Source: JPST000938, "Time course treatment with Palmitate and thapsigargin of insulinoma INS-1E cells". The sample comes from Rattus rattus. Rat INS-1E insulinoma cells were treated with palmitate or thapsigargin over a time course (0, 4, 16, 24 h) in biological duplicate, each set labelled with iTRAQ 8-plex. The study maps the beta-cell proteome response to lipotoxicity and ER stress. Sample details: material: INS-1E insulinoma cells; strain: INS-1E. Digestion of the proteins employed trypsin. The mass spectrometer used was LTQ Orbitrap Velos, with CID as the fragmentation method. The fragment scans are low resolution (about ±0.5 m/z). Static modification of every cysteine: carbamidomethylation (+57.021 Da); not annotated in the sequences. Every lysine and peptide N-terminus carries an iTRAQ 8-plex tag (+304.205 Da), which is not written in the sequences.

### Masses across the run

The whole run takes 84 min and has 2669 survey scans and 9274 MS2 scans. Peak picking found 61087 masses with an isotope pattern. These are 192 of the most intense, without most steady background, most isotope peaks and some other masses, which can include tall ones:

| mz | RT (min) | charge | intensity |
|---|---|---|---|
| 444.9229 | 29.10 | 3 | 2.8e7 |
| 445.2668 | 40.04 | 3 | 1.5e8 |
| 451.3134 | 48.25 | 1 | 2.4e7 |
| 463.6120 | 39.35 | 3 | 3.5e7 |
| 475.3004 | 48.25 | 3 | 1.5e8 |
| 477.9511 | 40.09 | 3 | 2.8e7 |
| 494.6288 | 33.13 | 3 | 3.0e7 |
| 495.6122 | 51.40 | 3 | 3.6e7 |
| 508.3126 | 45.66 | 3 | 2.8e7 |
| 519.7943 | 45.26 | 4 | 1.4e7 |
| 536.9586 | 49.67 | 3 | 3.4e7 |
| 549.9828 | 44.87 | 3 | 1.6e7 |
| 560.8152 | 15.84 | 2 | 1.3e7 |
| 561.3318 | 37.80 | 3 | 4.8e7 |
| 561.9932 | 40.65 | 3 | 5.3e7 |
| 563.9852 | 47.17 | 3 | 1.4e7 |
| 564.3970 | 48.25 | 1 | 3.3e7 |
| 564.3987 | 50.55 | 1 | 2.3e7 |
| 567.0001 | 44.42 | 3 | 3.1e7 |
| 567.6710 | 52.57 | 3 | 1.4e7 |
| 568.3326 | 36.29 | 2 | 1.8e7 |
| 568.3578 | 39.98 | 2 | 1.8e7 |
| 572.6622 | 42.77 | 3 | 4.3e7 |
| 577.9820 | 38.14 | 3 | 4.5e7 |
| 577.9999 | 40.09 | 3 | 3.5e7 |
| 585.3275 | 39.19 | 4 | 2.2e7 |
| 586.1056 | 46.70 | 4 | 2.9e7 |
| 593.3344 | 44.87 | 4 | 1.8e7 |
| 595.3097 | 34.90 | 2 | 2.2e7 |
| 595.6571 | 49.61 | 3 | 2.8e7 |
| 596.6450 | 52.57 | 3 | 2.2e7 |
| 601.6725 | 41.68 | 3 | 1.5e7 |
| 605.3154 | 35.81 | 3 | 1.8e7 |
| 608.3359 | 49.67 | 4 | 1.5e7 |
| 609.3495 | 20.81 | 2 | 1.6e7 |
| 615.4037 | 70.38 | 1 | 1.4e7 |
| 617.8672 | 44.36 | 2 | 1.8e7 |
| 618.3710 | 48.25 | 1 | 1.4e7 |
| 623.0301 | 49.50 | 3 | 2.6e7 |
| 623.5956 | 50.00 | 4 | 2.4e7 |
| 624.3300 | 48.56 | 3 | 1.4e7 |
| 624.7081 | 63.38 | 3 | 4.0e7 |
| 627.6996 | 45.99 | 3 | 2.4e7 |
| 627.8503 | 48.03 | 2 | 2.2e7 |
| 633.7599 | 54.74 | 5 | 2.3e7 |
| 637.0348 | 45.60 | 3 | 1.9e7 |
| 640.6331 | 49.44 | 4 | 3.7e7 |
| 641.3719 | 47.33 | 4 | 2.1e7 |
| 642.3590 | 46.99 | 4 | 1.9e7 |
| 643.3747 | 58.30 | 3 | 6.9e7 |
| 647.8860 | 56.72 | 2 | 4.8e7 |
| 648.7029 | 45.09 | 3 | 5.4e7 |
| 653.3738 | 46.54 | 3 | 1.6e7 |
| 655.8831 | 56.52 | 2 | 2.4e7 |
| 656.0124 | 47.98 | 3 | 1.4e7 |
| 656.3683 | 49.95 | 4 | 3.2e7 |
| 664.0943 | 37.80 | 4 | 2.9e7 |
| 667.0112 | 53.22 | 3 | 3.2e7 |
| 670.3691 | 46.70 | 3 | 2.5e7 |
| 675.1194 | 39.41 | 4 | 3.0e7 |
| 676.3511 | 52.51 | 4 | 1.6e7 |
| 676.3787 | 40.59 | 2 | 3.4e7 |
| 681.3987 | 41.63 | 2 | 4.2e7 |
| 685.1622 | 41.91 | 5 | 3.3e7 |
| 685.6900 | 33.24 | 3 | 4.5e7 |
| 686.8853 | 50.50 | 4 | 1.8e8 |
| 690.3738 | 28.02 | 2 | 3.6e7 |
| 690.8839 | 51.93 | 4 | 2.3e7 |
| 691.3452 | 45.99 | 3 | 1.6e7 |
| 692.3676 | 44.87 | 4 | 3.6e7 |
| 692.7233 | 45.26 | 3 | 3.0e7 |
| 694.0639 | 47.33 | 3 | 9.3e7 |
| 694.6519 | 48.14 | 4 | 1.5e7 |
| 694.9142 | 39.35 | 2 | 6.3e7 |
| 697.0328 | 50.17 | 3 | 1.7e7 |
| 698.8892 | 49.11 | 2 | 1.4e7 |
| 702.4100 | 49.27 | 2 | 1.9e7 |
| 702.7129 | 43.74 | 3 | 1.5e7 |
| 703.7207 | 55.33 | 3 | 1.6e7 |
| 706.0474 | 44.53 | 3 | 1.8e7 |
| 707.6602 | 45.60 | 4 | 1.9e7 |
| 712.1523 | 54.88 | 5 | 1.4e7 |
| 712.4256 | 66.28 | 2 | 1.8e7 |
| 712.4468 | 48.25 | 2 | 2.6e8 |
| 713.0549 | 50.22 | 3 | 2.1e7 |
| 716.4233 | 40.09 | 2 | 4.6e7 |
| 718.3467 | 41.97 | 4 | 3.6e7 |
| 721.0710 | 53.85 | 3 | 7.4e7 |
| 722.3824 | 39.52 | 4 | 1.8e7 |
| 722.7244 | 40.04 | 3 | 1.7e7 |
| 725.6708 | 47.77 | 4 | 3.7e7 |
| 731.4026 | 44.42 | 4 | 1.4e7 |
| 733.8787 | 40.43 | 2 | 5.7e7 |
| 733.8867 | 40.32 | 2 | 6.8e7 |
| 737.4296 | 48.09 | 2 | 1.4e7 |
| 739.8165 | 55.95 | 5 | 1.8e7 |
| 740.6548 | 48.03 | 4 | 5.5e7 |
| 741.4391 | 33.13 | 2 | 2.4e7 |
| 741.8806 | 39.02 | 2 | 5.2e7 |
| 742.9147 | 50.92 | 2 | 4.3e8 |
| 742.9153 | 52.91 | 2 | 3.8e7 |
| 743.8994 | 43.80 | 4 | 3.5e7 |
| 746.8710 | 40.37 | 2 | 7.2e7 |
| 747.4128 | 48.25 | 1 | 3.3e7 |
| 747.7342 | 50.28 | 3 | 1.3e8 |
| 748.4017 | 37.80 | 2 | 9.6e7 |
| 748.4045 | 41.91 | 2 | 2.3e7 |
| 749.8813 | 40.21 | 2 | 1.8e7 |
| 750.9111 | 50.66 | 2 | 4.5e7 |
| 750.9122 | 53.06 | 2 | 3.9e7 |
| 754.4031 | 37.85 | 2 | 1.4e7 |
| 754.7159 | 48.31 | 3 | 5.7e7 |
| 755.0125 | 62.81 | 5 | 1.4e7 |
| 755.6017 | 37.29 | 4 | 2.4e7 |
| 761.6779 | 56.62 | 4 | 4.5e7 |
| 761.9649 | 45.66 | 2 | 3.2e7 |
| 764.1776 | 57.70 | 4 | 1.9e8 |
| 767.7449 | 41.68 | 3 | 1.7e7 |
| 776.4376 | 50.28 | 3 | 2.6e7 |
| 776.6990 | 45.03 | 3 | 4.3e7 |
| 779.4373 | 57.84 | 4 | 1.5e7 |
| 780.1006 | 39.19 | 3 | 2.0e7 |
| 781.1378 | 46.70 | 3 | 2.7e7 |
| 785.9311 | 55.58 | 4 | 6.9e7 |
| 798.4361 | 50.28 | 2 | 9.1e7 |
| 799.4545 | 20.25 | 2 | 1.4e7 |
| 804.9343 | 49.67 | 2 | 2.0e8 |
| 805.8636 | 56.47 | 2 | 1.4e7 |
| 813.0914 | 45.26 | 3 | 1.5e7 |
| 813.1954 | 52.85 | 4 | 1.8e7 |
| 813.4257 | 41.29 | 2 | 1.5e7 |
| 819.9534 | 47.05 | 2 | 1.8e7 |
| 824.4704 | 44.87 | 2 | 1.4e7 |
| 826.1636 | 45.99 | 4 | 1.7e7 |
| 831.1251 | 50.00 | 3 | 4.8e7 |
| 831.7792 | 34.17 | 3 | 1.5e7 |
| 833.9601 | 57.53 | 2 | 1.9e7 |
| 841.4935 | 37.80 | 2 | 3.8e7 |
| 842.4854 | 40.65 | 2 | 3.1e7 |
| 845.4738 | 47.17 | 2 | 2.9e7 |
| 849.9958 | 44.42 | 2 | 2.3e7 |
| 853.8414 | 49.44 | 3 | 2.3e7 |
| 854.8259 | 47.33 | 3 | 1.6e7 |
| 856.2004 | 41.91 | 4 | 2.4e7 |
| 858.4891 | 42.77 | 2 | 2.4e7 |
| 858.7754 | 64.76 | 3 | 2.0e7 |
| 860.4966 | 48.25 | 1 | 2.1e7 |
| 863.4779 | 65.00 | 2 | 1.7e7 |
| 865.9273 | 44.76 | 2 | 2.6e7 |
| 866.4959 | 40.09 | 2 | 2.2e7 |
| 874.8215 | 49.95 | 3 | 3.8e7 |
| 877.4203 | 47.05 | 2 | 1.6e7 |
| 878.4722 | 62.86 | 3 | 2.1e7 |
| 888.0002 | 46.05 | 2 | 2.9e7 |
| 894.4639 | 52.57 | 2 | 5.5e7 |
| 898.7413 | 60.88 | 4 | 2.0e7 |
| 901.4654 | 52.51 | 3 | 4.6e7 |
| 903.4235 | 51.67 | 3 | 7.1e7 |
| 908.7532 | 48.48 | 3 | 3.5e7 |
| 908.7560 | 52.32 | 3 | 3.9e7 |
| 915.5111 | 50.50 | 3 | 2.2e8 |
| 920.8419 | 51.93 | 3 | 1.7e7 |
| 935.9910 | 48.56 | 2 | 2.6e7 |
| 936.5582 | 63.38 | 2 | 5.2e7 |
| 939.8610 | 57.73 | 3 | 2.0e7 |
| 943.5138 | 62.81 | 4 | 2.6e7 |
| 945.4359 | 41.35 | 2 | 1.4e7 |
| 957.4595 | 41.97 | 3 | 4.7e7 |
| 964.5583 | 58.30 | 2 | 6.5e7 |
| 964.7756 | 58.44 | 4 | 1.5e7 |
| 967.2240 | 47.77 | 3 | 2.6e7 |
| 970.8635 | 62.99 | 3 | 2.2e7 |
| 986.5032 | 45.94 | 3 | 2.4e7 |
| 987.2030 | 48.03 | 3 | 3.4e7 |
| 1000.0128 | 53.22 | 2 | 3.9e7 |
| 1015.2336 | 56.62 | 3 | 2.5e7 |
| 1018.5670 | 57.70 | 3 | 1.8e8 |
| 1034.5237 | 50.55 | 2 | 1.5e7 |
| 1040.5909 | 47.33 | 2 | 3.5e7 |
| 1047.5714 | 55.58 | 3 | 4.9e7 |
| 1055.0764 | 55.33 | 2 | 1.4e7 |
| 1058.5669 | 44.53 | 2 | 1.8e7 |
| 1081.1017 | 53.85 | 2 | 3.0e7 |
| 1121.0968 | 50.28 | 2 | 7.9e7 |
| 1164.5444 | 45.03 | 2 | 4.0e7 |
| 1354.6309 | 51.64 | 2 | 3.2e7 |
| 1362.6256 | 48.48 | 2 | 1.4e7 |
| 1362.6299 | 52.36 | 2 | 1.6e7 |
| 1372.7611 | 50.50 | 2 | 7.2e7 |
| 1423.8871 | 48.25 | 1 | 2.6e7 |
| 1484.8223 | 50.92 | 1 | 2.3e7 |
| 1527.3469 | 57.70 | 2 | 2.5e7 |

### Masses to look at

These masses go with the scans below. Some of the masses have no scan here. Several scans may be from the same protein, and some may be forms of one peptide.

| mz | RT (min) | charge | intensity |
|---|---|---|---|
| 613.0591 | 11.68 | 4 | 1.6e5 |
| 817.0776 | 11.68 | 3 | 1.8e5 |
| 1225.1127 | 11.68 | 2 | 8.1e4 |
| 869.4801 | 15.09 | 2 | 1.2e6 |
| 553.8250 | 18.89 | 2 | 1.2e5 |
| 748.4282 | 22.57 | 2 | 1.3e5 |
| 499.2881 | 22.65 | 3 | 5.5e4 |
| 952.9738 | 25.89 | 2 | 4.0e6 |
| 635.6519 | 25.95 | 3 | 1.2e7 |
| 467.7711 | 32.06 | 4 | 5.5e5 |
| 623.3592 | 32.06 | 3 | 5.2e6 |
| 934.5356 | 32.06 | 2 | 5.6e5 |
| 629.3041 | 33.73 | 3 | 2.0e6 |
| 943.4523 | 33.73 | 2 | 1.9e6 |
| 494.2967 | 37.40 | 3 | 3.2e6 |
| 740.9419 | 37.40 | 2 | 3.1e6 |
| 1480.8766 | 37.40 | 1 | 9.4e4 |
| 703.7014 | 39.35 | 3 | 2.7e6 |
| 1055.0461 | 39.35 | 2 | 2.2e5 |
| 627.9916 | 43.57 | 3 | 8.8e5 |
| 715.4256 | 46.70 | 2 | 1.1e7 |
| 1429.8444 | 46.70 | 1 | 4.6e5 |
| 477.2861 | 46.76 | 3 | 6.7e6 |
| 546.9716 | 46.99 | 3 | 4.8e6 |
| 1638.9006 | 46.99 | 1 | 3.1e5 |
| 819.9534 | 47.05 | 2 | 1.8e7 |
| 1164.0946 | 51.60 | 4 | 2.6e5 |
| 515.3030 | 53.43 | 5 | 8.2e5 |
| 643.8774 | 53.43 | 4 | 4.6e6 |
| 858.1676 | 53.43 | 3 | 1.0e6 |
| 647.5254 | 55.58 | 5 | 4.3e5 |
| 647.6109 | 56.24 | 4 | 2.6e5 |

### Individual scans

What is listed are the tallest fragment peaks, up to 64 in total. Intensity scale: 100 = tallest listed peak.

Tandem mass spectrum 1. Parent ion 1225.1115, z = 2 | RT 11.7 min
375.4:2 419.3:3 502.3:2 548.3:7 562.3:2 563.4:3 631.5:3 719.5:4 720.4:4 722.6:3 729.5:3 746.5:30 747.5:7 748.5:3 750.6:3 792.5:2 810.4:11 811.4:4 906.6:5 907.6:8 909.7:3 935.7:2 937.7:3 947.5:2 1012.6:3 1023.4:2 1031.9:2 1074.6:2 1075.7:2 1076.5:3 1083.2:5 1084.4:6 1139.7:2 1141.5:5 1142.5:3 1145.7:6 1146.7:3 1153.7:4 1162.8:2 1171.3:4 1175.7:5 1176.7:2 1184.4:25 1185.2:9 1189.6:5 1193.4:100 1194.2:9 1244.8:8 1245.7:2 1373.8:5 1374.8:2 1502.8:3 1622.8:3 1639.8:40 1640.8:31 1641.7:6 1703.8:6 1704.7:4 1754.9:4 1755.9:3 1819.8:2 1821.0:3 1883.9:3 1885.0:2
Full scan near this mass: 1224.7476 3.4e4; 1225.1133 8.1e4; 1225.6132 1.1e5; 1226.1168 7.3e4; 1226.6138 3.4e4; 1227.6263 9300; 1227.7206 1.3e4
Best candidate: NM[Oxidation]EDHEEVRNEPTPK (prob. 0.99)
Protein: Centromere protein C (Cenpc, E9PSW8, Rattus norvegicus)
Matched peaks:
375.4 2 n/a
419.3 3 b_1
502.3 2 n/a
548.3 7 n/a
562.3 2 n/a
563.4 3 n/a
631.5 3 y_3-H2O
719.5 4 n/a
720.4 4 n/a
722.6 3 n/a
729.5 3 y_4-NH3
746.5 30 y_4
747.5 7 y_4 isotope
748.5 3 n/a
750.6 3 n/a
792.5 2 n/a
810.4 11 b_4
811.4 4 b_4 isotope
906.6 5 n/a
907.6 8 n/a
909.7 3 n/a
935.7 2 n/a
937.7 3 n/a
947.5 2 b_5
1012.6 3 n/a
1023.4 2 n/a
1031.9 2 n/a
1074.6 2 n/a
1075.7 2 n/a
1076.5 3 b_6
1083.2 5 n/a
1084.4 6 n/a
1139.7 2 n/a
1141.5 5 n/a
1142.5 3 n/a
1145.7 6 y_7
1146.7 3 y_7 isotope
1153.7 4 n/a
1162.8 2 n/a
1171.3 4 n/a
1175.7 5 n/a
1176.7 2 n/a
1184.4 25 n/a
1185.2 9 n/a
1189.6 5 n/a
1193.4 100 n/a
1194.2 9 n/a
1244.8 8 y_8
1245.7 2 y_8 isotope
1373.8 5 y_9
1374.8 2 y_9 isotope
1502.8 3 y_10
1622.8 3 y_11-NH3
1639.8 40 y_11
1640.8 31 y_11 isotope
1641.7 6 n/a
1703.8 6 b_11
1704.7 4 b_11 isotope
1754.9 4 y_12
1755.9 3 y_12 isotope
1819.8 2 n/a
1821.0 3 n/a
1883.9 3 n/a
1885.0 2 n/a

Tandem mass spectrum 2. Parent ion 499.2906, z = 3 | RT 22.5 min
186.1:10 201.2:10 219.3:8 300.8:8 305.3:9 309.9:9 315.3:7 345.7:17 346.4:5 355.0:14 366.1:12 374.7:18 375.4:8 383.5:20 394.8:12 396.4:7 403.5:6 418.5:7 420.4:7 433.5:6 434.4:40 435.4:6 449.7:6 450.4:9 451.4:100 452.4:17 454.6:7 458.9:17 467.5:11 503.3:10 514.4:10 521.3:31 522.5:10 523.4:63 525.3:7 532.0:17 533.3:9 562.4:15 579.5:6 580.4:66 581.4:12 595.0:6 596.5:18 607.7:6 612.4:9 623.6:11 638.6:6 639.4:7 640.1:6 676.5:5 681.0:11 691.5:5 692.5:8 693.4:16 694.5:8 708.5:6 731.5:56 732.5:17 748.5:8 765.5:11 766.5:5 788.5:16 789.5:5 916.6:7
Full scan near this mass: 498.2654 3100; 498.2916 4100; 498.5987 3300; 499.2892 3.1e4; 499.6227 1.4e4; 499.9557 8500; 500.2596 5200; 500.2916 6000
Best candidate: ESPLGQEK (prob. 0.99)
Protein: Cyclin-H (Ccnh, Q9R1A0, Rattus norvegicus)
Matched peaks:
186.1 10 n/a
201.2 10 n/a
219.3 8 n/a
300.8 8 n/a
305.3 9 n/a
309.9 9 n/a
315.3 7 n/a
345.7 17 n/a
346.4 5 n/a
355.0 14 y_3++
366.1 12 n/a
374.7 18 n/a
375.4 8 n/a
383.5 20 y_4++
394.8 12 b_5++
396.4 7 n/a
403.5 6 n/a
418.5 7 n/a
420.4 7 n/a
433.5 6 n/a
434.4 40 b_1
435.4 6 b_1 isotope
449.7 6 n/a
450.4 9 n/a
451.4 100 y_1
452.4 17 y_1 isotope
454.6 7 n/a
458.9 17 b_6++
467.5 11 n/a
503.3 10 b_2-H2O
514.4 10 b_7-H2O++
521.3 31 b_2
522.5 10 b_2 isotope
523.4 63 b_7++
525.3 7 n/a
532.0 17 y_7++
533.3 9 n/a
562.4 15 y_2-H2O
579.5 6 n/a
580.4 66 y_2
581.4 12 y_2 isotope
595.0 6 n/a
596.5 18 n/a
607.7 6 n/a
612.4 9 n/a
623.6 11 n/a
638.6 6 n/a
639.4 7 n/a
640.1 6 n/a
676.5 5 n/a
681.0 11 n/a
691.5 5 y_3-NH3
692.5 8 n/a
693.4 16 n/a
694.5 8 n/a
708.5 6 y_3
731.5 56 b_4
732.5 17 b_4 isotope
748.5 8 y_4-NH3
765.5 11 y_4
766.5 5 y_4 isotope
788.5 16 b_5
789.5 5 b_5 isotope
916.6 7 b_6

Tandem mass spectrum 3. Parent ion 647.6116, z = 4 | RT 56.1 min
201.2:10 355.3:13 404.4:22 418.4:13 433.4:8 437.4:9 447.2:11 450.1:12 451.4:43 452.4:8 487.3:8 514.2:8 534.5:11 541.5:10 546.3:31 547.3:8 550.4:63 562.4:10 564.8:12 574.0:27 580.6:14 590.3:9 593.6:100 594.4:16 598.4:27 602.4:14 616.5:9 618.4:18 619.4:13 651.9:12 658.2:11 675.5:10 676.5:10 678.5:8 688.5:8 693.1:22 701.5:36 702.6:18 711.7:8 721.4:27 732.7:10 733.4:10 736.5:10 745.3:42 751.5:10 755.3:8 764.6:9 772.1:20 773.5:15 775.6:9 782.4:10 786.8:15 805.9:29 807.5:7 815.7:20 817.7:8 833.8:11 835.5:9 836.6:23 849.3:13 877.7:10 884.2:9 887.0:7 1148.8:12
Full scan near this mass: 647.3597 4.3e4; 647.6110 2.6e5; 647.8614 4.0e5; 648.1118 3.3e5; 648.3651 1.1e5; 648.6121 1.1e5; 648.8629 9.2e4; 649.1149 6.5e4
Best candidate: VLGQLTETGVVSPEQFM[Oxidation]K (prob. 0.99)
Protein: Glucosamine 6-phosphate N-acetyltransferase (Gnpnat1, A0A8I6AKF3, Rattus norvegicus)
Matched peaks:
201.2 10 n/a
355.3 13 n/a
404.4 22 b_1
418.4 13 n/a
433.4 8 y_1-H2O
437.4 9 y_4++
447.2 11 n/a
450.1 12 n/a
451.4 43 y_1
452.4 8 y_1 isotope
487.3 8 n/a
514.2 8 n/a
534.5 11 n/a
541.5 10 n/a
546.3 31 a_3
547.3 8 n/a
550.4 63 y_6++
562.4 10 n/a
564.8 12 n/a
574.0 27 n/a
580.6 14 n/a
590.3 9 n/a
593.6 100 b_9-H2O++
594.4 16 n/a
598.4 27 y_2
602.4 14 b_9++
616.5 9 n/a
618.4 18 n/a
619.4 13 n/a
651.9 12 b_10++
658.2 11 n/a
675.5 10 n/a
676.5 10 n/a
678.5 8 n/a
688.5 8 n/a
693.1 22 y_9++
701.5 36 b_11++
702.6 18 n/a
711.7 8 n/a
721.4 27 y_10++
732.7 10 n/a
733.4 10 n/a
736.5 10 n/a
745.3 42 y_3 or b_12++
751.5 10 n/a
755.3 8 n/a
764.6 9 n/a
772.1 20 y_11++
773.5 15 n/a
775.6 9 n/a
782.4 10 n/a
786.8 15 n/a
805.9 29 n/a
807.5 7 n/a
815.7 20 b_5
817.7 8 n/a
833.8 11 n/a
835.5 9 n/a
836.6 23 y_12++
849.3 13 n/a
877.7 10 n/a
884.2 9 n/a
887.0 7 y_13++
1148.8 12 n/a

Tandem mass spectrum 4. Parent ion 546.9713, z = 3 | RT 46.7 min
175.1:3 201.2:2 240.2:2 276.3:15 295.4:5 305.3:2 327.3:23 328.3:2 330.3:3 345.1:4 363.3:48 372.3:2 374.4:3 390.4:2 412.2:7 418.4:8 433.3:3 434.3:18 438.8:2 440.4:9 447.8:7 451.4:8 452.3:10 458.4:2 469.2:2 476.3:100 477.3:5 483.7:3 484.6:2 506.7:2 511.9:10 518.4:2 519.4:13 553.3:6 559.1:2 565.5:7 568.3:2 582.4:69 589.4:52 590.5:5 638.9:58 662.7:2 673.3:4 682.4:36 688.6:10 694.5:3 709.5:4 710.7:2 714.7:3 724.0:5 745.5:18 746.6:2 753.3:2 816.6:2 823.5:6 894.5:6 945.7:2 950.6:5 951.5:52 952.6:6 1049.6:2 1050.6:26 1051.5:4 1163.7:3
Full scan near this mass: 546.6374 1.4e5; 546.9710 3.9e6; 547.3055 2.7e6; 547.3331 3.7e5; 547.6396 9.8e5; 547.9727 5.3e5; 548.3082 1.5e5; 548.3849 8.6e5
Best candidate: M[Oxidation]IEEAGVIISTR (prob. 0.99)
Protein: Cytosolic acyl coenzyme A thioester hydrolase (Acot7, Q64559, Rattus norvegicus)
Matched peaks:
175.1 3 y_1
201.2 2 n/a
240.2 2 n/a
276.3 15 y_2
295.4 5 y_5++
305.3 2 n/a
327.3 23 n/a
328.3 2 n/a
330.3 3 n/a
345.1 4 n/a
363.3 48 y_3
372.3 2 n/a
374.4 3 n/a
390.4 2 n/a
412.2 7 n/a
418.4 8 n/a
433.3 3 n/a
434.3 18 n/a
438.8 2 n/a
440.4 9 n/a
447.8 7 n/a
451.4 8 n/a
452.3 10 b_1
458.4 2 n/a
469.2 2 n/a
476.3 100 y_4 or b_6++
477.3 5 n/a
483.7 3 n/a
484.6 2 n/a
506.7 2 n/a
511.9 10 n/a
518.4 2 n/a
519.4 13 n/a
553.3 6 n/a
559.1 2 n/a
565.5 7 b_2
568.3 2 n/a
582.4 69 b_8++
589.4 52 y_5
590.5 5 y_5 isotope
638.9 58 b_9++
662.7 2 n/a
673.3 4 n/a
682.4 36 b_10++
688.6 10 y_6
694.5 3 b_3
709.5 4 n/a
710.7 2 n/a
714.7 3 n/a
724.0 5 b_11-H2O++
745.5 18 y_7
746.6 2 y_7 isotope
753.3 2 n/a
816.6 2 y_8
823.5 6 b_4
894.5 6 b_5
945.7 2 n/a
950.6 5 n/a
951.5 52 b_6
952.6 6 b_6 isotope
1049.6 2 n/a
1050.6 26 b_7
1051.5 4 b_7 isotope
1163.7 3 b_8

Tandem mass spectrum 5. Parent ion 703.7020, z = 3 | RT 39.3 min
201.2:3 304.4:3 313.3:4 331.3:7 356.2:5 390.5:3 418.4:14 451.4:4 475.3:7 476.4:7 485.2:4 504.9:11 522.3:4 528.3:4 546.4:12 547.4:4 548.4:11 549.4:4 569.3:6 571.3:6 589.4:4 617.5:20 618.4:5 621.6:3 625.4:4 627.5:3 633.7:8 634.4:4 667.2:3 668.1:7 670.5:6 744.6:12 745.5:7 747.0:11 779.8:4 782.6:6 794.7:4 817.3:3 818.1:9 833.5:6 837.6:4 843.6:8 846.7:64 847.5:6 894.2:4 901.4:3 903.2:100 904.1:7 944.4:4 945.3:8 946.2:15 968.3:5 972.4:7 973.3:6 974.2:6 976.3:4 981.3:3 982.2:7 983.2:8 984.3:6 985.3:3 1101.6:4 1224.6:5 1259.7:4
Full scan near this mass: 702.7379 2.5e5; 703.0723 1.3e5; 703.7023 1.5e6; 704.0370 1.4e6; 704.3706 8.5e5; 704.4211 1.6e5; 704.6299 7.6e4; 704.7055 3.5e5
Best candidate: LGAAPEEESAYVAGERR (prob. 0.99)
Protein: NSFL1 cofactor p47 (Nsfl1c, O35987, Rattus norvegicus)
Matched peaks:
201.2 3 n/a
304.4 3 n/a
313.3 4 n/a
331.3 7 y_2
356.2 5 n/a
390.5 3 n/a
418.4 14 b_1
451.4 4 n/a
475.3 7 b_2
476.4 7 n/a
485.2 4 n/a
504.9 11 y_9++
522.3 4 n/a
528.3 4 n/a
546.4 12 b_3
547.4 4 b_3 isotope
548.4 11 n/a
549.4 4 n/a
569.3 6 y_10++
571.3 6 y_5-NH3
589.4 4 n/a
617.5 20 b_4
618.4 5 b_4 isotope
621.6 3 n/a
625.4 4 n/a
627.5 3 n/a
633.7 8 y_11++
634.4 4 n/a
667.2 3 n/a
668.1 7 n/a
670.5 6 y_6-NH3
744.6 12 n/a
745.5 7 n/a
747.0 11 y_13++
779.8 4 n/a
782.6 6 y_14++
794.7 4 n/a
817.3 3 n/a
818.1 9 y_15++
833.5 6 y_7-NH3
837.6 4 n/a
843.6 8 b_6
846.7 64 y_16++
847.5 6 n/a
894.2 4 n/a
901.4 3 n/a
903.2 100 n/a
904.1 7 n/a
944.4 4 n/a
945.3 8 n/a
946.2 15 n/a
968.3 5 n/a
972.4 7 n/a
973.3 6 n/a
974.2 6 n/a
976.3 4 n/a
981.3 3 n/a
982.2 7 n/a
983.2 8 n/a
984.3 6 n/a
985.3 3 n/a
1101.6 4 b_8
1224.6 5 n/a
1259.7 4 b_10

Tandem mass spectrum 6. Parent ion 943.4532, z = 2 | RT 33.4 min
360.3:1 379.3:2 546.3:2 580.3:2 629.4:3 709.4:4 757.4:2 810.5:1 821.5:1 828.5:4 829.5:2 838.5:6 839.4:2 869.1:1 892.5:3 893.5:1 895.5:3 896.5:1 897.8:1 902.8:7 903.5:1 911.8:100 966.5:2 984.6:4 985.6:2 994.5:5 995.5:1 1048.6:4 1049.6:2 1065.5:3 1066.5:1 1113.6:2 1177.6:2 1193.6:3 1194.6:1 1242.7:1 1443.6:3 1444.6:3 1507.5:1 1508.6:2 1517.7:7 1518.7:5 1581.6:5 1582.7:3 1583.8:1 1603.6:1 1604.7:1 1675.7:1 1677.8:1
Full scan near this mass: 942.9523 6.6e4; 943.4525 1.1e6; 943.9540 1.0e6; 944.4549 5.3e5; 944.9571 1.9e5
Best candidate: GW[Dioxidation]EEGVAQM[Oxidation]SVGQR (prob. 0.40)
Protein: Peptidyl-prolyl cis-trans isomerase FKBP1A (Fkbp1a, Q62658, Rattus norvegicus), if the peptide is right
Matched peaks:
360.3 1 y_3
379.3 2 n/a
546.3 2 y_5
580.3 2 b_2
629.4 3 n/a
709.4 4 b_3
757.4 2 n/a
810.5 1 n/a
821.5 1 n/a
828.5 4 n/a
829.5 2 n/a
838.5 6 b_4
839.4 2 b_4 isotope
869.1 1 n/a
892.5 3 y_8
893.5 1 y_8 isotope
895.5 3 b_5
896.5 1 b_5 isotope
897.8 1 n/a
902.8 7 n/a
903.5 1 n/a
911.8 100 n/a
966.5 2 n/a
984.6 4 n/a
985.6 2 n/a
994.5 5 b_6
995.5 1 b_6 isotope
1048.6 4 y_10
1049.6 2 y_10 isotope
1065.5 3 b_7
1066.5 1 b_7 isotope
1113.6 2 n/a
1177.6 2 y_11
1193.6 3 b_8
1194.6 1 b_8 isotope
1242.7 1 n/a
1443.6 3 n/a
1444.6 3 n/a
1507.5 1 n/a
1508.6 2 n/a
1517.7 7 n/a
1518.7 5 n/a
1581.6 5 n/a
1582.7 3 n/a
1583.8 1 n/a
1603.6 1 n/a
1604.7 1 n/a
1675.7 1 n/a
1677.8 1 n/a

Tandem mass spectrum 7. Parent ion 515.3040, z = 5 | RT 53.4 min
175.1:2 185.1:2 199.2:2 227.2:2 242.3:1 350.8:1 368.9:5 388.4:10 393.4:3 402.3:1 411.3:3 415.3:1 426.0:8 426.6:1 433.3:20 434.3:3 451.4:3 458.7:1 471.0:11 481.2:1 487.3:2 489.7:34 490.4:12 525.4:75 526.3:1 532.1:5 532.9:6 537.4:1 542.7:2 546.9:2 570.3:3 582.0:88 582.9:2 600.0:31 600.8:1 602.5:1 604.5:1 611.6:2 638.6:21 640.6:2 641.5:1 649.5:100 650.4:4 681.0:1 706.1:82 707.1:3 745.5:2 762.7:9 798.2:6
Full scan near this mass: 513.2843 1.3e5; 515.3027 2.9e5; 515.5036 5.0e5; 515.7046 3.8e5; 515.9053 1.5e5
Best candidate: EVPRAPEDVILALEERK (prob. 0.99)
Protein: U6 small nuclear RNA (adenine-(43)-N(6))-methyltransferase (Mettl16, D3Z9M1, Rattus norvegicus)
Matched peaks:
175.1 2 n/a
185.1 2 n/a
199.2 2 n/a
227.2 2 n/a
242.3 1 n/a
350.8 1 n/a
368.9 5 y_3++
388.4 10 n/a
393.4 3 n/a
402.3 1 n/a
411.3 3 n/a
415.3 1 n/a
426.0 8 n/a
426.6 1 n/a
433.3 20 y_1-H2O or y_4++
434.3 3 n/a
451.4 3 y_1
458.7 1 n/a
471.0 11 n/a
481.2 1 n/a
487.3 2 n/a
489.7 34 y_5++
490.4 12 n/a
525.4 75 y_6++
526.3 1 n/a
532.1 5 n/a
532.9 6 n/a
537.4 1 n/a
542.7 2 n/a
546.9 2 n/a
570.3 3 n/a
582.0 88 y_7++
582.9 2 n/a
600.0 31 b_8++
600.8 1 n/a
602.5 1 n/a
604.5 1 n/a
611.6 2 n/a
638.6 21 y_8++
640.6 2 n/a
641.5 1 n/a
649.5 100 b_9++
650.4 4 n/a
681.0 1 n/a
706.1 82 b_10++
707.1 3 n/a
745.5 2 n/a
762.7 9 b_11++
798.2 6 b_12++

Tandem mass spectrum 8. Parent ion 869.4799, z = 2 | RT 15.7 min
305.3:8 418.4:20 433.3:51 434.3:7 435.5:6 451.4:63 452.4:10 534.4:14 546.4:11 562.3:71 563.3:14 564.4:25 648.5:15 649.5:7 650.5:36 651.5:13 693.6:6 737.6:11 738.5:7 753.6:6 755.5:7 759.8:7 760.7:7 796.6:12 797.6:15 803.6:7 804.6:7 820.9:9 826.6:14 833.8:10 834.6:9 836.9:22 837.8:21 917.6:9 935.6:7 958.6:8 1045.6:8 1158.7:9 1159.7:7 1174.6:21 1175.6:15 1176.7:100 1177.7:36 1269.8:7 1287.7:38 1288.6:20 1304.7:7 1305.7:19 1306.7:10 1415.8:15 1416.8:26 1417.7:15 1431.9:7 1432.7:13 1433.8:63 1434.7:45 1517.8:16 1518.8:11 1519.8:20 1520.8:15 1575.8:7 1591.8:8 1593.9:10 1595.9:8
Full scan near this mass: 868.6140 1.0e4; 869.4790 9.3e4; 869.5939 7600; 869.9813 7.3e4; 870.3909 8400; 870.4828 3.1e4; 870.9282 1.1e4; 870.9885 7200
Best candidate: QEPGSNQEIK (prob. 0.99)
Protein: Phospholipid hydroperoxide glutathione peroxidase (Gpx4, P36970, Rattus norvegicus)
Matched peaks:
305.3 8 n/a
418.4 20 n/a
433.3 51 b_1
434.3 7 n/a
435.5 6 n/a
451.4 63 y_1
452.4 10 y_1 isotope
534.4 14 a_2
546.4 11 y_2-H2O
562.3 71 b_2
563.3 14 b_2 isotope
564.4 25 y_2
648.5 15 n/a
649.5 7 n/a
650.5 36 n/a
651.5 13 n/a
693.6 6 y_3
737.6 11 n/a
738.5 7 n/a
753.6 6 n/a
755.5 7 n/a
759.8 7 n/a
760.7 7 n/a
796.6 12 n/a
797.6 15 n/a
803.6 7 n/a
804.6 7 n/a
820.9 9 n/a
826.6 14 n/a
833.8 10 n/a
834.6 9 n/a
836.9 22 n/a
837.8 21 n/a
917.6 9 y_5-H2O or b_6
935.6 7 y_5
958.6 8 n/a
1045.6 8 b_7
1158.7 9 y_8-H2O
1159.7 7 n/a
1174.6 21 b_8
1175.6 15 b_8 isotope
1176.7 100 y_8
1177.7 36 y_8 isotope
1269.8 7 b_9-H2O
1287.7 38 b_9
1288.6 20 b_9 isotope
1304.7 7 n/a
1305.7 19 y_9
1306.7 10 y_9 isotope
1415.8 15 n/a
1416.8 26 n/a
1417.7 15 n/a
1431.9 7 n/a
1432.7 13 n/a
1433.8 63 n/a
1434.7 45 n/a
1517.8 16 n/a
1518.8 11 n/a
1519.8 20 n/a
1520.8 15 n/a
1575.8 7 n/a
1591.8 8 n/a
1593.9 10 n/a
1595.9 8 n/a

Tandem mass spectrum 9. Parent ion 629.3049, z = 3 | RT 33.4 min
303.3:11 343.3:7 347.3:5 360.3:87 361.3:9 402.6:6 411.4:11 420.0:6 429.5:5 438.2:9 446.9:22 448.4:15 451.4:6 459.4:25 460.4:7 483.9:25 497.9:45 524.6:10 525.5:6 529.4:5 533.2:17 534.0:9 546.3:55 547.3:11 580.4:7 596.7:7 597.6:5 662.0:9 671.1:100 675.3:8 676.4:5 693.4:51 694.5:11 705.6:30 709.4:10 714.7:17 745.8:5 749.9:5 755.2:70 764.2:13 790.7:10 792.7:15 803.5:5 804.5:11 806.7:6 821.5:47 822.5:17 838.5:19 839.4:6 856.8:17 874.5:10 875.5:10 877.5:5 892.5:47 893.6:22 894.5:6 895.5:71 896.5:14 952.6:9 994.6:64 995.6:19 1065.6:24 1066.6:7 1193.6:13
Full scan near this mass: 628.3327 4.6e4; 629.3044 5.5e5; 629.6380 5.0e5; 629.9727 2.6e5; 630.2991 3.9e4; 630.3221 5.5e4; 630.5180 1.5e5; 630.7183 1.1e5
Best candidate: GW[Dioxidation]EEGVAQM[Oxidation]SVGQR (prob. 0.85)
Protein: Peptidyl-prolyl cis-trans isomerase FKBP1A (Fkbp1a, Q62658, Rattus norvegicus)
Matched peaks:
303.3 11 y_2
343.3 7 y_3-NH3
347.3 5 y_6++
360.3 87 y_3
361.3 9 y_3 isotope
402.6 6 n/a
411.4 11 y_7++
420.0 6 n/a
429.5 5 n/a
438.2 9 n/a
446.9 22 y_8++
448.4 15 n/a
451.4 6 n/a
459.4 25 y_4
460.4 7 y_4 isotope
483.9 25 n/a
497.9 45 b_6++
524.6 10 b_7-H2O++ or y_10++
525.5 6 n/a
529.4 5 y_5-NH3
533.2 17 b_7++
534.0 9 n/a
546.3 55 y_5
547.3 11 y_5 isotope
580.4 7 b_2
596.7 7 n/a
597.6 5 n/a
662.0 9 b_9-H2O++
671.1 100 b_9++
675.3 8 y_6-H2O
676.4 5 n/a
693.4 51 y_6
694.5 11 y_6 isotope
705.6 30 b_10-H2O++
709.4 10 b_3
714.7 17 b_10++
745.8 5 n/a
749.9 5 n/a
755.2 70 b_11-H2O++
764.2 13 b_11++
790.7 10 n/a
792.7 15 b_12++
803.5 5 y_7-H2O
804.5 11 y_7-NH3
806.7 6 n/a
821.5 47 y_7
822.5 17 y_7 isotope
838.5 19 b_4
839.4 6 b_4 isotope
856.8 17 b_13++
874.5 10 y_8-H2O
875.5 10 y_8-NH3
877.5 5 b_5-H2O
892.5 47 y_8
893.6 22 y_8 isotope
894.5 6 n/a
895.5 71 b_5
896.5 14 b_5 isotope
952.6 9 n/a
994.6 64 b_6
995.6 19 b_6 isotope
1065.6 24 b_7
1066.6 7 b_7 isotope
1193.6 13 b_8

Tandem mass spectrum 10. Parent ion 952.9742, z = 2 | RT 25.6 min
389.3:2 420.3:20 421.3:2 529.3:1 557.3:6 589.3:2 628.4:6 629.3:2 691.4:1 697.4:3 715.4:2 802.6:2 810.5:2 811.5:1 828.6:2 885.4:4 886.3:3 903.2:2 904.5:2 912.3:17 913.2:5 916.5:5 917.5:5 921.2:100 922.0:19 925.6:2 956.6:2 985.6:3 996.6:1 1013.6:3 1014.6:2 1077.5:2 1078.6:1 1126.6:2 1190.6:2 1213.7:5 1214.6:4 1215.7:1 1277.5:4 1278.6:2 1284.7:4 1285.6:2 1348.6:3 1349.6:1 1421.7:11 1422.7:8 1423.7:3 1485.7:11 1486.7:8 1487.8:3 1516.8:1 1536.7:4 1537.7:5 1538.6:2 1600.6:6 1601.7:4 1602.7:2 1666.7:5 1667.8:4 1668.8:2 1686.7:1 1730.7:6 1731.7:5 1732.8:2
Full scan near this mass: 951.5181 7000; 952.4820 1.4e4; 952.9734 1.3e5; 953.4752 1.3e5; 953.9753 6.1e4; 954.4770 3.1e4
Best candidate: DHASIQM[Oxidation]NVAEVDR (prob. 0.99)
Protein: Small ribosomal subunit protein eS21 (Rps21, P05765, Rattus norvegicus)
Matched peaks:
389.3 2 y_3
420.3 20 b_1
421.3 2 b_1 isotope
529.3 1 a_2
557.3 6 b_2
589.3 2 y_5
628.4 6 b_3
629.3 2 b_3 isotope
691.4 1 n/a
697.4 3 b_4-H2O
715.4 2 b_4
802.6 2 n/a
810.5 2 b_5-H2O
811.5 1 b_5-H2O isotope
828.6 2 b_5
885.4 4 n/a
886.3 3 n/a
903.2 2 n/a
904.5 2 n/a
912.3 17 n/a
913.2 5 n/a
916.5 5 n/a
917.5 5 n/a
921.2 100 n/a
922.0 19 n/a
925.6 2 n/a
956.6 2 b_6
985.6 3 n/a
996.6 1 n/a
1013.6 3 n/a
1014.6 2 n/a
1077.5 2 y_9
1078.6 1 y_9 isotope
1126.6 2 n/a
1190.6 2 n/a
1213.7 5 n/a
1214.6 4 n/a
1215.7 1 n/a
1277.5 4 y_11
1278.6 2 y_11 isotope
1284.7 4 n/a
1285.6 2 n/a
1348.6 3 y_12
1349.6 1 y_12 isotope
1421.7 11 n/a
1422.7 8 n/a
1423.7 3 n/a
1485.7 11 y_13
1486.7 8 y_13 isotope
1487.8 3 n/a
1516.8 1 b_11
1536.7 4 n/a
1537.7 5 n/a
1538.6 2 n/a
1600.6 6 n/a
1601.7 4 n/a
1602.7 2 n/a
1666.7 5 n/a
1667.8 4 n/a
1668.8 2 n/a
1686.7 1 n/a
1730.7 6 b_13
1731.7 5 b_13 isotope
1732.8 2 n/a

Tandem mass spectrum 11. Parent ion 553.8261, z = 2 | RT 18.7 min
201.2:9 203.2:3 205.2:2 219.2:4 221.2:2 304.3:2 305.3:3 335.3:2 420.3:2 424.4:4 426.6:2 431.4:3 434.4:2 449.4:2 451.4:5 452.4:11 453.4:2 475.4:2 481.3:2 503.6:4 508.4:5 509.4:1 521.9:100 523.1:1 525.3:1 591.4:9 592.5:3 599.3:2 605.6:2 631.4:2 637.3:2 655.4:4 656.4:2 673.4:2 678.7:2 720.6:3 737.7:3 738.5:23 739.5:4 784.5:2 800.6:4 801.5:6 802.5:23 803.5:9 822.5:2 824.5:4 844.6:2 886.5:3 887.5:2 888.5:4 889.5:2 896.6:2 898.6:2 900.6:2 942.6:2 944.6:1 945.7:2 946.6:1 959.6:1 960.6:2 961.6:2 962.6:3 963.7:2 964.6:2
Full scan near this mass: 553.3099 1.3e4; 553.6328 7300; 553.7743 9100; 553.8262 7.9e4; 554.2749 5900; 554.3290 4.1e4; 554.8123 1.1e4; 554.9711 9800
Best candidate: unknown

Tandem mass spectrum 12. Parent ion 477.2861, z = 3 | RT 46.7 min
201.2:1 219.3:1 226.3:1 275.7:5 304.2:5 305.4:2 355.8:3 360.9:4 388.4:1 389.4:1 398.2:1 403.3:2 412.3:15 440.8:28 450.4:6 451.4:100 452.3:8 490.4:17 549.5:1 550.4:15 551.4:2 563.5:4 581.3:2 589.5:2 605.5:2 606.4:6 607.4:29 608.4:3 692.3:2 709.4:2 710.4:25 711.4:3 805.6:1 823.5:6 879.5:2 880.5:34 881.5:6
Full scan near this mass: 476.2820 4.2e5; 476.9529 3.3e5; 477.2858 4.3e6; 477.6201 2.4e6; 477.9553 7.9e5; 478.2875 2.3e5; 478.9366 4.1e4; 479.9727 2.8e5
Best candidate: FEELGVK (prob. 0.99)
Protein: Lactoylglutathione lyase (Glo1, Q6P7Q4, Rattus norvegicus)
Matched peaks:
201.2 1 n/a
219.3 1 n/a
226.3 1 n/a
275.7 5 y_2++
304.2 5 y_3++
305.4 2 n/a
355.8 3 b_3++
360.9 4 y_4++
388.4 1 n/a
389.4 1 n/a
398.2 1 n/a
403.3 2 n/a
412.3 15 b_4++
440.8 28 b_5++
450.4 6 n/a
451.4 100 y_1
452.3 8 n/a
490.4 17 n/a
549.5 1 n/a
550.4 15 y_2
551.4 2 y_2 isotope
563.5 4 b_2-H2O
581.3 2 b_2
589.5 2 y_3-H2O
605.5 2 n/a
606.4 6 n/a
607.4 29 y_3
608.4 3 y_3 isotope
692.3 2 b_3-H2O
709.4 2 n/a
710.4 25 b_3
711.4 3 b_3 isotope
805.6 1 n/a
823.5 6 b_4
879.5 2 n/a
880.5 34 b_5
881.5 6 b_5 isotope

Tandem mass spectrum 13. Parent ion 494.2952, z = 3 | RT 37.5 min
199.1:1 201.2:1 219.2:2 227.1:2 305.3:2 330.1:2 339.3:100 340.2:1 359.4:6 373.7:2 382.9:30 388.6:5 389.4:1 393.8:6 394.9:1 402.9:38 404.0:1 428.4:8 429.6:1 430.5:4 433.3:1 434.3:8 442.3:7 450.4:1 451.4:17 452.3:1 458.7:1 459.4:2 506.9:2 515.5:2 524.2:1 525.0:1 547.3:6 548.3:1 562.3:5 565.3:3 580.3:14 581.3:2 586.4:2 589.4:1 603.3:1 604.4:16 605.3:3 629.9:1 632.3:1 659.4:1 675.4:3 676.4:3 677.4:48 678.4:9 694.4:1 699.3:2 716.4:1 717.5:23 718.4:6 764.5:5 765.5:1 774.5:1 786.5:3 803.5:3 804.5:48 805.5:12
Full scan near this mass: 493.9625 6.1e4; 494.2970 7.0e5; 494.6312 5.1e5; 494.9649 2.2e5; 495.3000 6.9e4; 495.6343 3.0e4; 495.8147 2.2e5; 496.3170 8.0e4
Best candidate: ELGLSPEK (prob. 0.99)
Protein: Acetyl-CoA acetyltransferase, cytosolic (Acat2, Q5XI22, Rattus norvegicus)
Matched peaks:
199.1 1 n/a
201.2 1 n/a
219.2 2 n/a
227.1 2 n/a
305.3 2 n/a
330.1 2 n/a
339.3 100 y_3++
340.2 1 n/a
359.4 6 b_4++
373.7 2 n/a
382.9 30 y_4++
388.6 5 n/a
389.4 1 n/a
393.8 6 b_5-H2O++
394.9 1 n/a
402.9 38 b_5++
404.0 1 n/a
428.4 8 n/a
429.6 1 n/a
430.5 4 n/a
433.3 1 n/a
434.3 8 b_1
442.3 7 b_6-H2O++
450.4 1 n/a
451.4 17 y_1
452.3 1 y_1 isotope
458.7 1 n/a
459.4 2 n/a
506.9 2 b_7-H2O++
515.5 2 n/a
524.2 1 n/a
525.0 1 n/a
547.3 6 b_2
548.3 1 b_2 isotope
562.3 5 y_2-H2O
565.3 3 n/a
580.3 14 y_2
581.3 2 y_2 isotope
586.4 2 n/a
589.4 1 n/a
603.3 1 n/a
604.4 16 b_3
605.3 3 b_3 isotope
629.9 1 n/a
632.3 1 n/a
659.4 1 n/a
675.4 3 n/a
676.4 3 n/a
677.4 48 y_3
678.4 9 y_3 isotope
694.4 1 n/a
699.3 2 n/a
716.4 1 n/a
717.5 23 b_4
718.4 6 b_4 isotope
764.5 5 y_4
765.5 1 y_4 isotope
774.5 1 n/a
786.5 3 b_5-H2O
803.5 3 n/a
804.5 48 b_5
805.5 12 b_5 isotope

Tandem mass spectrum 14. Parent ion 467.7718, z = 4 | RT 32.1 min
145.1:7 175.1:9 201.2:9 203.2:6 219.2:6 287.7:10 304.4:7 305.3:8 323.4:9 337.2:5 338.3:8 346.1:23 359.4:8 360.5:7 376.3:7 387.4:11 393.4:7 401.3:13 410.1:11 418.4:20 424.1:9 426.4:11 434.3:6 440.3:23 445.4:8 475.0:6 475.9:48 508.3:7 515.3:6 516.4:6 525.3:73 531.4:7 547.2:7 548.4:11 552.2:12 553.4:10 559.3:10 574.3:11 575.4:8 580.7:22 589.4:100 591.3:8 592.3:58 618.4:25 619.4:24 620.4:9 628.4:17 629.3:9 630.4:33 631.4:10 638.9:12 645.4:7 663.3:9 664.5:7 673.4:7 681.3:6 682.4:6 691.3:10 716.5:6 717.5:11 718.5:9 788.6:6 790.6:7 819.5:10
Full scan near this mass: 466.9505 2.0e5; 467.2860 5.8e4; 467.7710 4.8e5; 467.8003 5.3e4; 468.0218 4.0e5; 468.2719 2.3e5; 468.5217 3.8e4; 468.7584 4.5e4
Best candidate: GTEVQVDDIKR (prob. 0.99)
Protein: RuvB-like helicase (Ruvbl2, A0A8I6AAZ0, Rattus norvegicus)
Matched peaks:
145.1 7 n/a
175.1 9 y_1
201.2 9 n/a
203.2 6 n/a
219.2 6 n/a
287.7 10 n/a
304.4 7 y_2++
305.3 8 n/a
323.4 9 n/a
337.2 5 n/a
338.3 8 n/a
346.1 23 n/a
359.4 8 n/a
360.5 7 n/a
376.3 7 n/a
387.4 11 n/a
393.4 7 n/a
401.3 13 b_5-H2O++
410.1 11 b_5++
418.4 20 y_4++
424.1 9 n/a
426.4 11 y_8+++
434.3 6 n/a
440.3 23 n/a
445.4 8 n/a
475.0 6 n/a
475.9 48 y_5++
508.3 7 n/a
515.3 6 n/a
516.4 6 n/a
525.3 73 y_6++
531.4 7 n/a
547.2 7 n/a
548.4 11 n/a
552.2 12 n/a
553.4 10 n/a
559.3 10 n/a
574.3 11 b_3-H2O
575.4 8 n/a
580.7 22 n/a
589.4 100 y_7++ or y_2-H2O
591.3 8 n/a
592.3 58 b_3
618.4 25 n/a
619.4 24 n/a
620.4 9 n/a
628.4 17 n/a
629.3 9 n/a
630.4 33 n/a
631.4 10 n/a
638.9 12 y_8++
645.4 7 n/a
663.3 9 a_4
664.5 7 n/a
673.4 7 b_4-H2O
681.3 6 n/a
682.4 6 n/a
691.3 10 b_4
716.5 6 n/a
717.5 11 n/a
718.5 9 n/a
788.6 6 n/a
790.6 7 n/a
819.5 10 b_5

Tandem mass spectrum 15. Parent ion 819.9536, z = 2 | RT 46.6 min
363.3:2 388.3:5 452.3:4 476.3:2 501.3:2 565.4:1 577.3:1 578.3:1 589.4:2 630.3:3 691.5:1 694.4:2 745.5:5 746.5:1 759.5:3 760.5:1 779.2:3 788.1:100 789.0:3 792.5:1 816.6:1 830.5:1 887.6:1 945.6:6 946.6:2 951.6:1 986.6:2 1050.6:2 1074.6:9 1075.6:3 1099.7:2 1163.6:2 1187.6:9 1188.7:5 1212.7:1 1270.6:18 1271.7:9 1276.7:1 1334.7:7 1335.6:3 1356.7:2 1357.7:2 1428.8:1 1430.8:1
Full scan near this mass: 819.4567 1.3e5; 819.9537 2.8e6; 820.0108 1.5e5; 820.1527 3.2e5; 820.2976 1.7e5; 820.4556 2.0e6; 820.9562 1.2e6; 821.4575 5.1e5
Same neutral mass as scan 4, at another charge and at about the same time. Shared peaks include that scan's b_1, b_2, b_3, b_6, b_7, y_5 and y_7.
Best candidate: M[Oxidation]IEEAGVIISTR (prob. 0.99)
Protein: Cytosolic acyl coenzyme A thioester hydrolase (Acot7, Q64559, Rattus norvegicus)
Matched peaks:
363.3 2 n/a
388.3 5 n/a
452.3 4 b_1
476.3 2 y_4
501.3 2 n/a
565.4 1 b_2
577.3 1 n/a
578.3 1 n/a
589.4 2 y_5
630.3 3 n/a
691.5 1 n/a
694.4 2 b_3
745.5 5 y_7
746.5 1 y_7 isotope
759.5 3 n/a
760.5 1 n/a
779.2 3 n/a
788.1 100 n/a
789.0 3 n/a
792.5 1 n/a
816.6 1 n/a
830.5 1 n/a
887.6 1 n/a
945.6 6 y_9
946.6 2 y_9 isotope
951.6 1 b_6
986.6 2 n/a
1050.6 2 b_7
1074.6 9 y_10
1075.6 3 y_10 isotope
1099.7 2 n/a
1163.6 2 n/a
1187.6 9 y_11
1188.7 5 y_11 isotope
1212.7 1 n/a
1270.6 18 n/a
1271.7 9 n/a
1276.7 1 n/a
1334.7 7 n/a
1335.6 3 n/a
1356.7 2 n/a
1357.7 2 n/a
1428.8 1 n/a
1430.8 1 n/a

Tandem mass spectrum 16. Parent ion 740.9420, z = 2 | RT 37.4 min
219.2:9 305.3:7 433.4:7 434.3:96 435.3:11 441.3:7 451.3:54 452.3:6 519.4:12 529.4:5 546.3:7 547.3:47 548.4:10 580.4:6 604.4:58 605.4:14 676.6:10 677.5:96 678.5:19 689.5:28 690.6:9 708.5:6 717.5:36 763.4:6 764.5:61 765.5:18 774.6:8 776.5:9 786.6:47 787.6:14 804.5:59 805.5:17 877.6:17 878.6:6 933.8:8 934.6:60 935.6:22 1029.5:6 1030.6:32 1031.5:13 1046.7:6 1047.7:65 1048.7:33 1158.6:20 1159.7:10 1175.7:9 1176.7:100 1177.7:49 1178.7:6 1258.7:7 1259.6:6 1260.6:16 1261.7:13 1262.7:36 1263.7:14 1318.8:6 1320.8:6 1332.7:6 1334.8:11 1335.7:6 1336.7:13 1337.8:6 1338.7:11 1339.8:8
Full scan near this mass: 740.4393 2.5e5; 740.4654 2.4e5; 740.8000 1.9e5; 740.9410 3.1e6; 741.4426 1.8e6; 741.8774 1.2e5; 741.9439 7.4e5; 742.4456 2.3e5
The same neutral mass as scan 13, at another charge and at about the same time. Shared peaks include that scan's b_2, b_3, b_4, b_5, y_1, y_2, y_3 and y_4.
Best candidate: ELGLSPEK (prob. 0.99)
Protein: Acetyl-CoA acetyltransferase, cytosolic (Acat2, Q5XI22, Rattus norvegicus)
Matched peaks:
219.2 9 n/a
305.3 7 n/a
433.4 7 y_1-H2O
434.3 96 b_1
435.3 11 b_1 isotope
441.3 7 n/a
451.3 54 y_1
452.3 6 y_1 isotope
519.4 12 a_2
529.4 5 b_2-H2O
546.3 7 n/a
547.3 47 b_2
548.4 10 b_2 isotope
580.4 6 y_2
604.4 58 b_3
605.4 14 b_3 isotope
676.6 10 n/a
677.5 96 y_3
678.5 19 y_3 isotope
689.5 28 a_4
690.6 9 n/a
708.5 6 n/a
717.5 36 b_4
763.4 6 n/a
764.5 61 y_4
765.5 18 y_4 isotope
774.6 8 n/a
776.5 9 a_5
786.6 47 b_5-H2O
787.6 14 b_5-H2O isotope
804.5 59 b_5
805.5 17 b_5 isotope
877.6 17 y_5
878.6 6 y_5 isotope
933.8 8 n/a
934.6 60 y_6
935.6 22 y_6 isotope
1029.5 6 y_7-H2O
1030.6 32 b_7
1031.5 13 b_7 isotope
1046.7 6 n/a
1047.7 65 y_7
1048.7 33 y_7 isotope
1158.6 20 n/a
1159.7 10 n/a
1175.7 9 n/a
1176.7 100 n/a
1177.7 49 n/a
1178.7 6 n/a
1258.7 7 n/a
1259.6 6 n/a
1260.6 16 n/a
1261.7 13 n/a
1262.7 36 n/a
1263.7 14 n/a
1318.8 6 n/a
1320.8 6 n/a
1332.7 6 n/a
1334.8 11 n/a
1335.7 6 n/a
1336.7 13 n/a
1337.8 6 n/a
1338.7 11 n/a
1339.8 8 n/a

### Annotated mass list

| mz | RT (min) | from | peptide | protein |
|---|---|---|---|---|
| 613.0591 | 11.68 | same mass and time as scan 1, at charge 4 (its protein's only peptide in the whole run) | NM[Oxidation]EDHEEVRNEPTPK | Cenpc (rests on one peptide) |
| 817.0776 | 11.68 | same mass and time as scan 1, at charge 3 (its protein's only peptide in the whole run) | NM[Oxidation]EDHEEVRNEPTPK | Cenpc (rests on one peptide) |
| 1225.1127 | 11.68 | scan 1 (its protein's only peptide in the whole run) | NM[Oxidation]EDHEEVRNEPTPK | Cenpc (rests on one peptide) |
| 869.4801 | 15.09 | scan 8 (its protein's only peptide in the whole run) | QEPGSNQEIK | Gpx4 (rests on one peptide) |
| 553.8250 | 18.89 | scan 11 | no label | - |
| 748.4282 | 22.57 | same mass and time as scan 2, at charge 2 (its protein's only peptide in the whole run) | ESPLGQEK | Ccnh (rests on one peptide) |
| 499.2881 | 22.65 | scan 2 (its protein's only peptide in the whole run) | ESPLGQEK | Ccnh (rests on one peptide) |
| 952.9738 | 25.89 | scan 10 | DHASIQM[Oxidation]NVAEVDR | Rps21 |
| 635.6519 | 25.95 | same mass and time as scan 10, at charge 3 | DHASIQM[Oxidation]NVAEVDR | Rps21 |
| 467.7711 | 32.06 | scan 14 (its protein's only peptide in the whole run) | GTEVQVDDIKR | Ruvbl2 (rests on one peptide) |
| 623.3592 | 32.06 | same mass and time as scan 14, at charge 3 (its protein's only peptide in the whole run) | GTEVQVDDIKR | Ruvbl2 (rests on one peptide) |
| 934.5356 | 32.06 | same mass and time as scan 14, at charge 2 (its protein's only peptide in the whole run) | GTEVQVDDIKR | Ruvbl2 (rests on one peptide) |
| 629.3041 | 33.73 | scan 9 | GW[Dioxidation]EEGVAQM[Oxidation]SVGQR | Fkbp1a |
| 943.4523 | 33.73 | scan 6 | GW[Dioxidation]EEGVAQM[Oxidation]SVGQR (only a guess) | Fkbp1a, if the peptide is right |
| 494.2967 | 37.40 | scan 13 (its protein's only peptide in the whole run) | ELGLSPEK | Acat2 (rests on one peptide) |
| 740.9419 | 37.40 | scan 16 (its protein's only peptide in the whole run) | ELGLSPEK | Acat2 (rests on one peptide) |
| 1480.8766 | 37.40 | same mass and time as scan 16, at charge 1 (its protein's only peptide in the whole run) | ELGLSPEK | Acat2 (rests on one peptide) |
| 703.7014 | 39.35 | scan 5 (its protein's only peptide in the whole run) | LGAAPEEESAYVAGERR | Nsfl1c (rests on one peptide) |
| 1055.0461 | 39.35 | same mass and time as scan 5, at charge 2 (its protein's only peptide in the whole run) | LGAAPEEESAYVAGERR | Nsfl1c (rests on one peptide) |
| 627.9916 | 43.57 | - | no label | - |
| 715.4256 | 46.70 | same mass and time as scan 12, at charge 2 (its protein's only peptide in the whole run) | FEELGVK | Glo1 (rests on one peptide) |
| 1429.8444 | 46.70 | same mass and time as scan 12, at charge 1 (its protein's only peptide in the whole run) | FEELGVK | Glo1 (rests on one peptide) |
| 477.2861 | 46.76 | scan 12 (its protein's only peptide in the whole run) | FEELGVK | Glo1 (rests on one peptide) |
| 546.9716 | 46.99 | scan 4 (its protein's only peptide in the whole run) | M[Oxidation]IEEAGVIISTR | Acot7 (rests on one peptide) |
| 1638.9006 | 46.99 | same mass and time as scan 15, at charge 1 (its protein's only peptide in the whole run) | M[Oxidation]IEEAGVIISTR | Acot7 (rests on one peptide) |
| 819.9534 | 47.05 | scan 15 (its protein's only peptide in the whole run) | M[Oxidation]IEEAGVIISTR | Acot7 (rests on one peptide) |
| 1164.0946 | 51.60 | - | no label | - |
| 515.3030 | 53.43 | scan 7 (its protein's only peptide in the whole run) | EVPRAPEDVILALEERK | Mettl16 (rests on one peptide) |
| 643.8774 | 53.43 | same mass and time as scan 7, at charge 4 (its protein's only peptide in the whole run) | EVPRAPEDVILALEERK | Mettl16 (rests on one peptide) |
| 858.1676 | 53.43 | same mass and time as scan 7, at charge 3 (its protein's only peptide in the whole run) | EVPRAPEDVILALEERK | Mettl16 (rests on one peptide) |
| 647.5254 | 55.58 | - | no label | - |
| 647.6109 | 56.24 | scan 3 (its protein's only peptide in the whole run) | VLGQLTETGVVSPEQFM[Oxidation]K | Gnpnat1 (rests on one peptide) |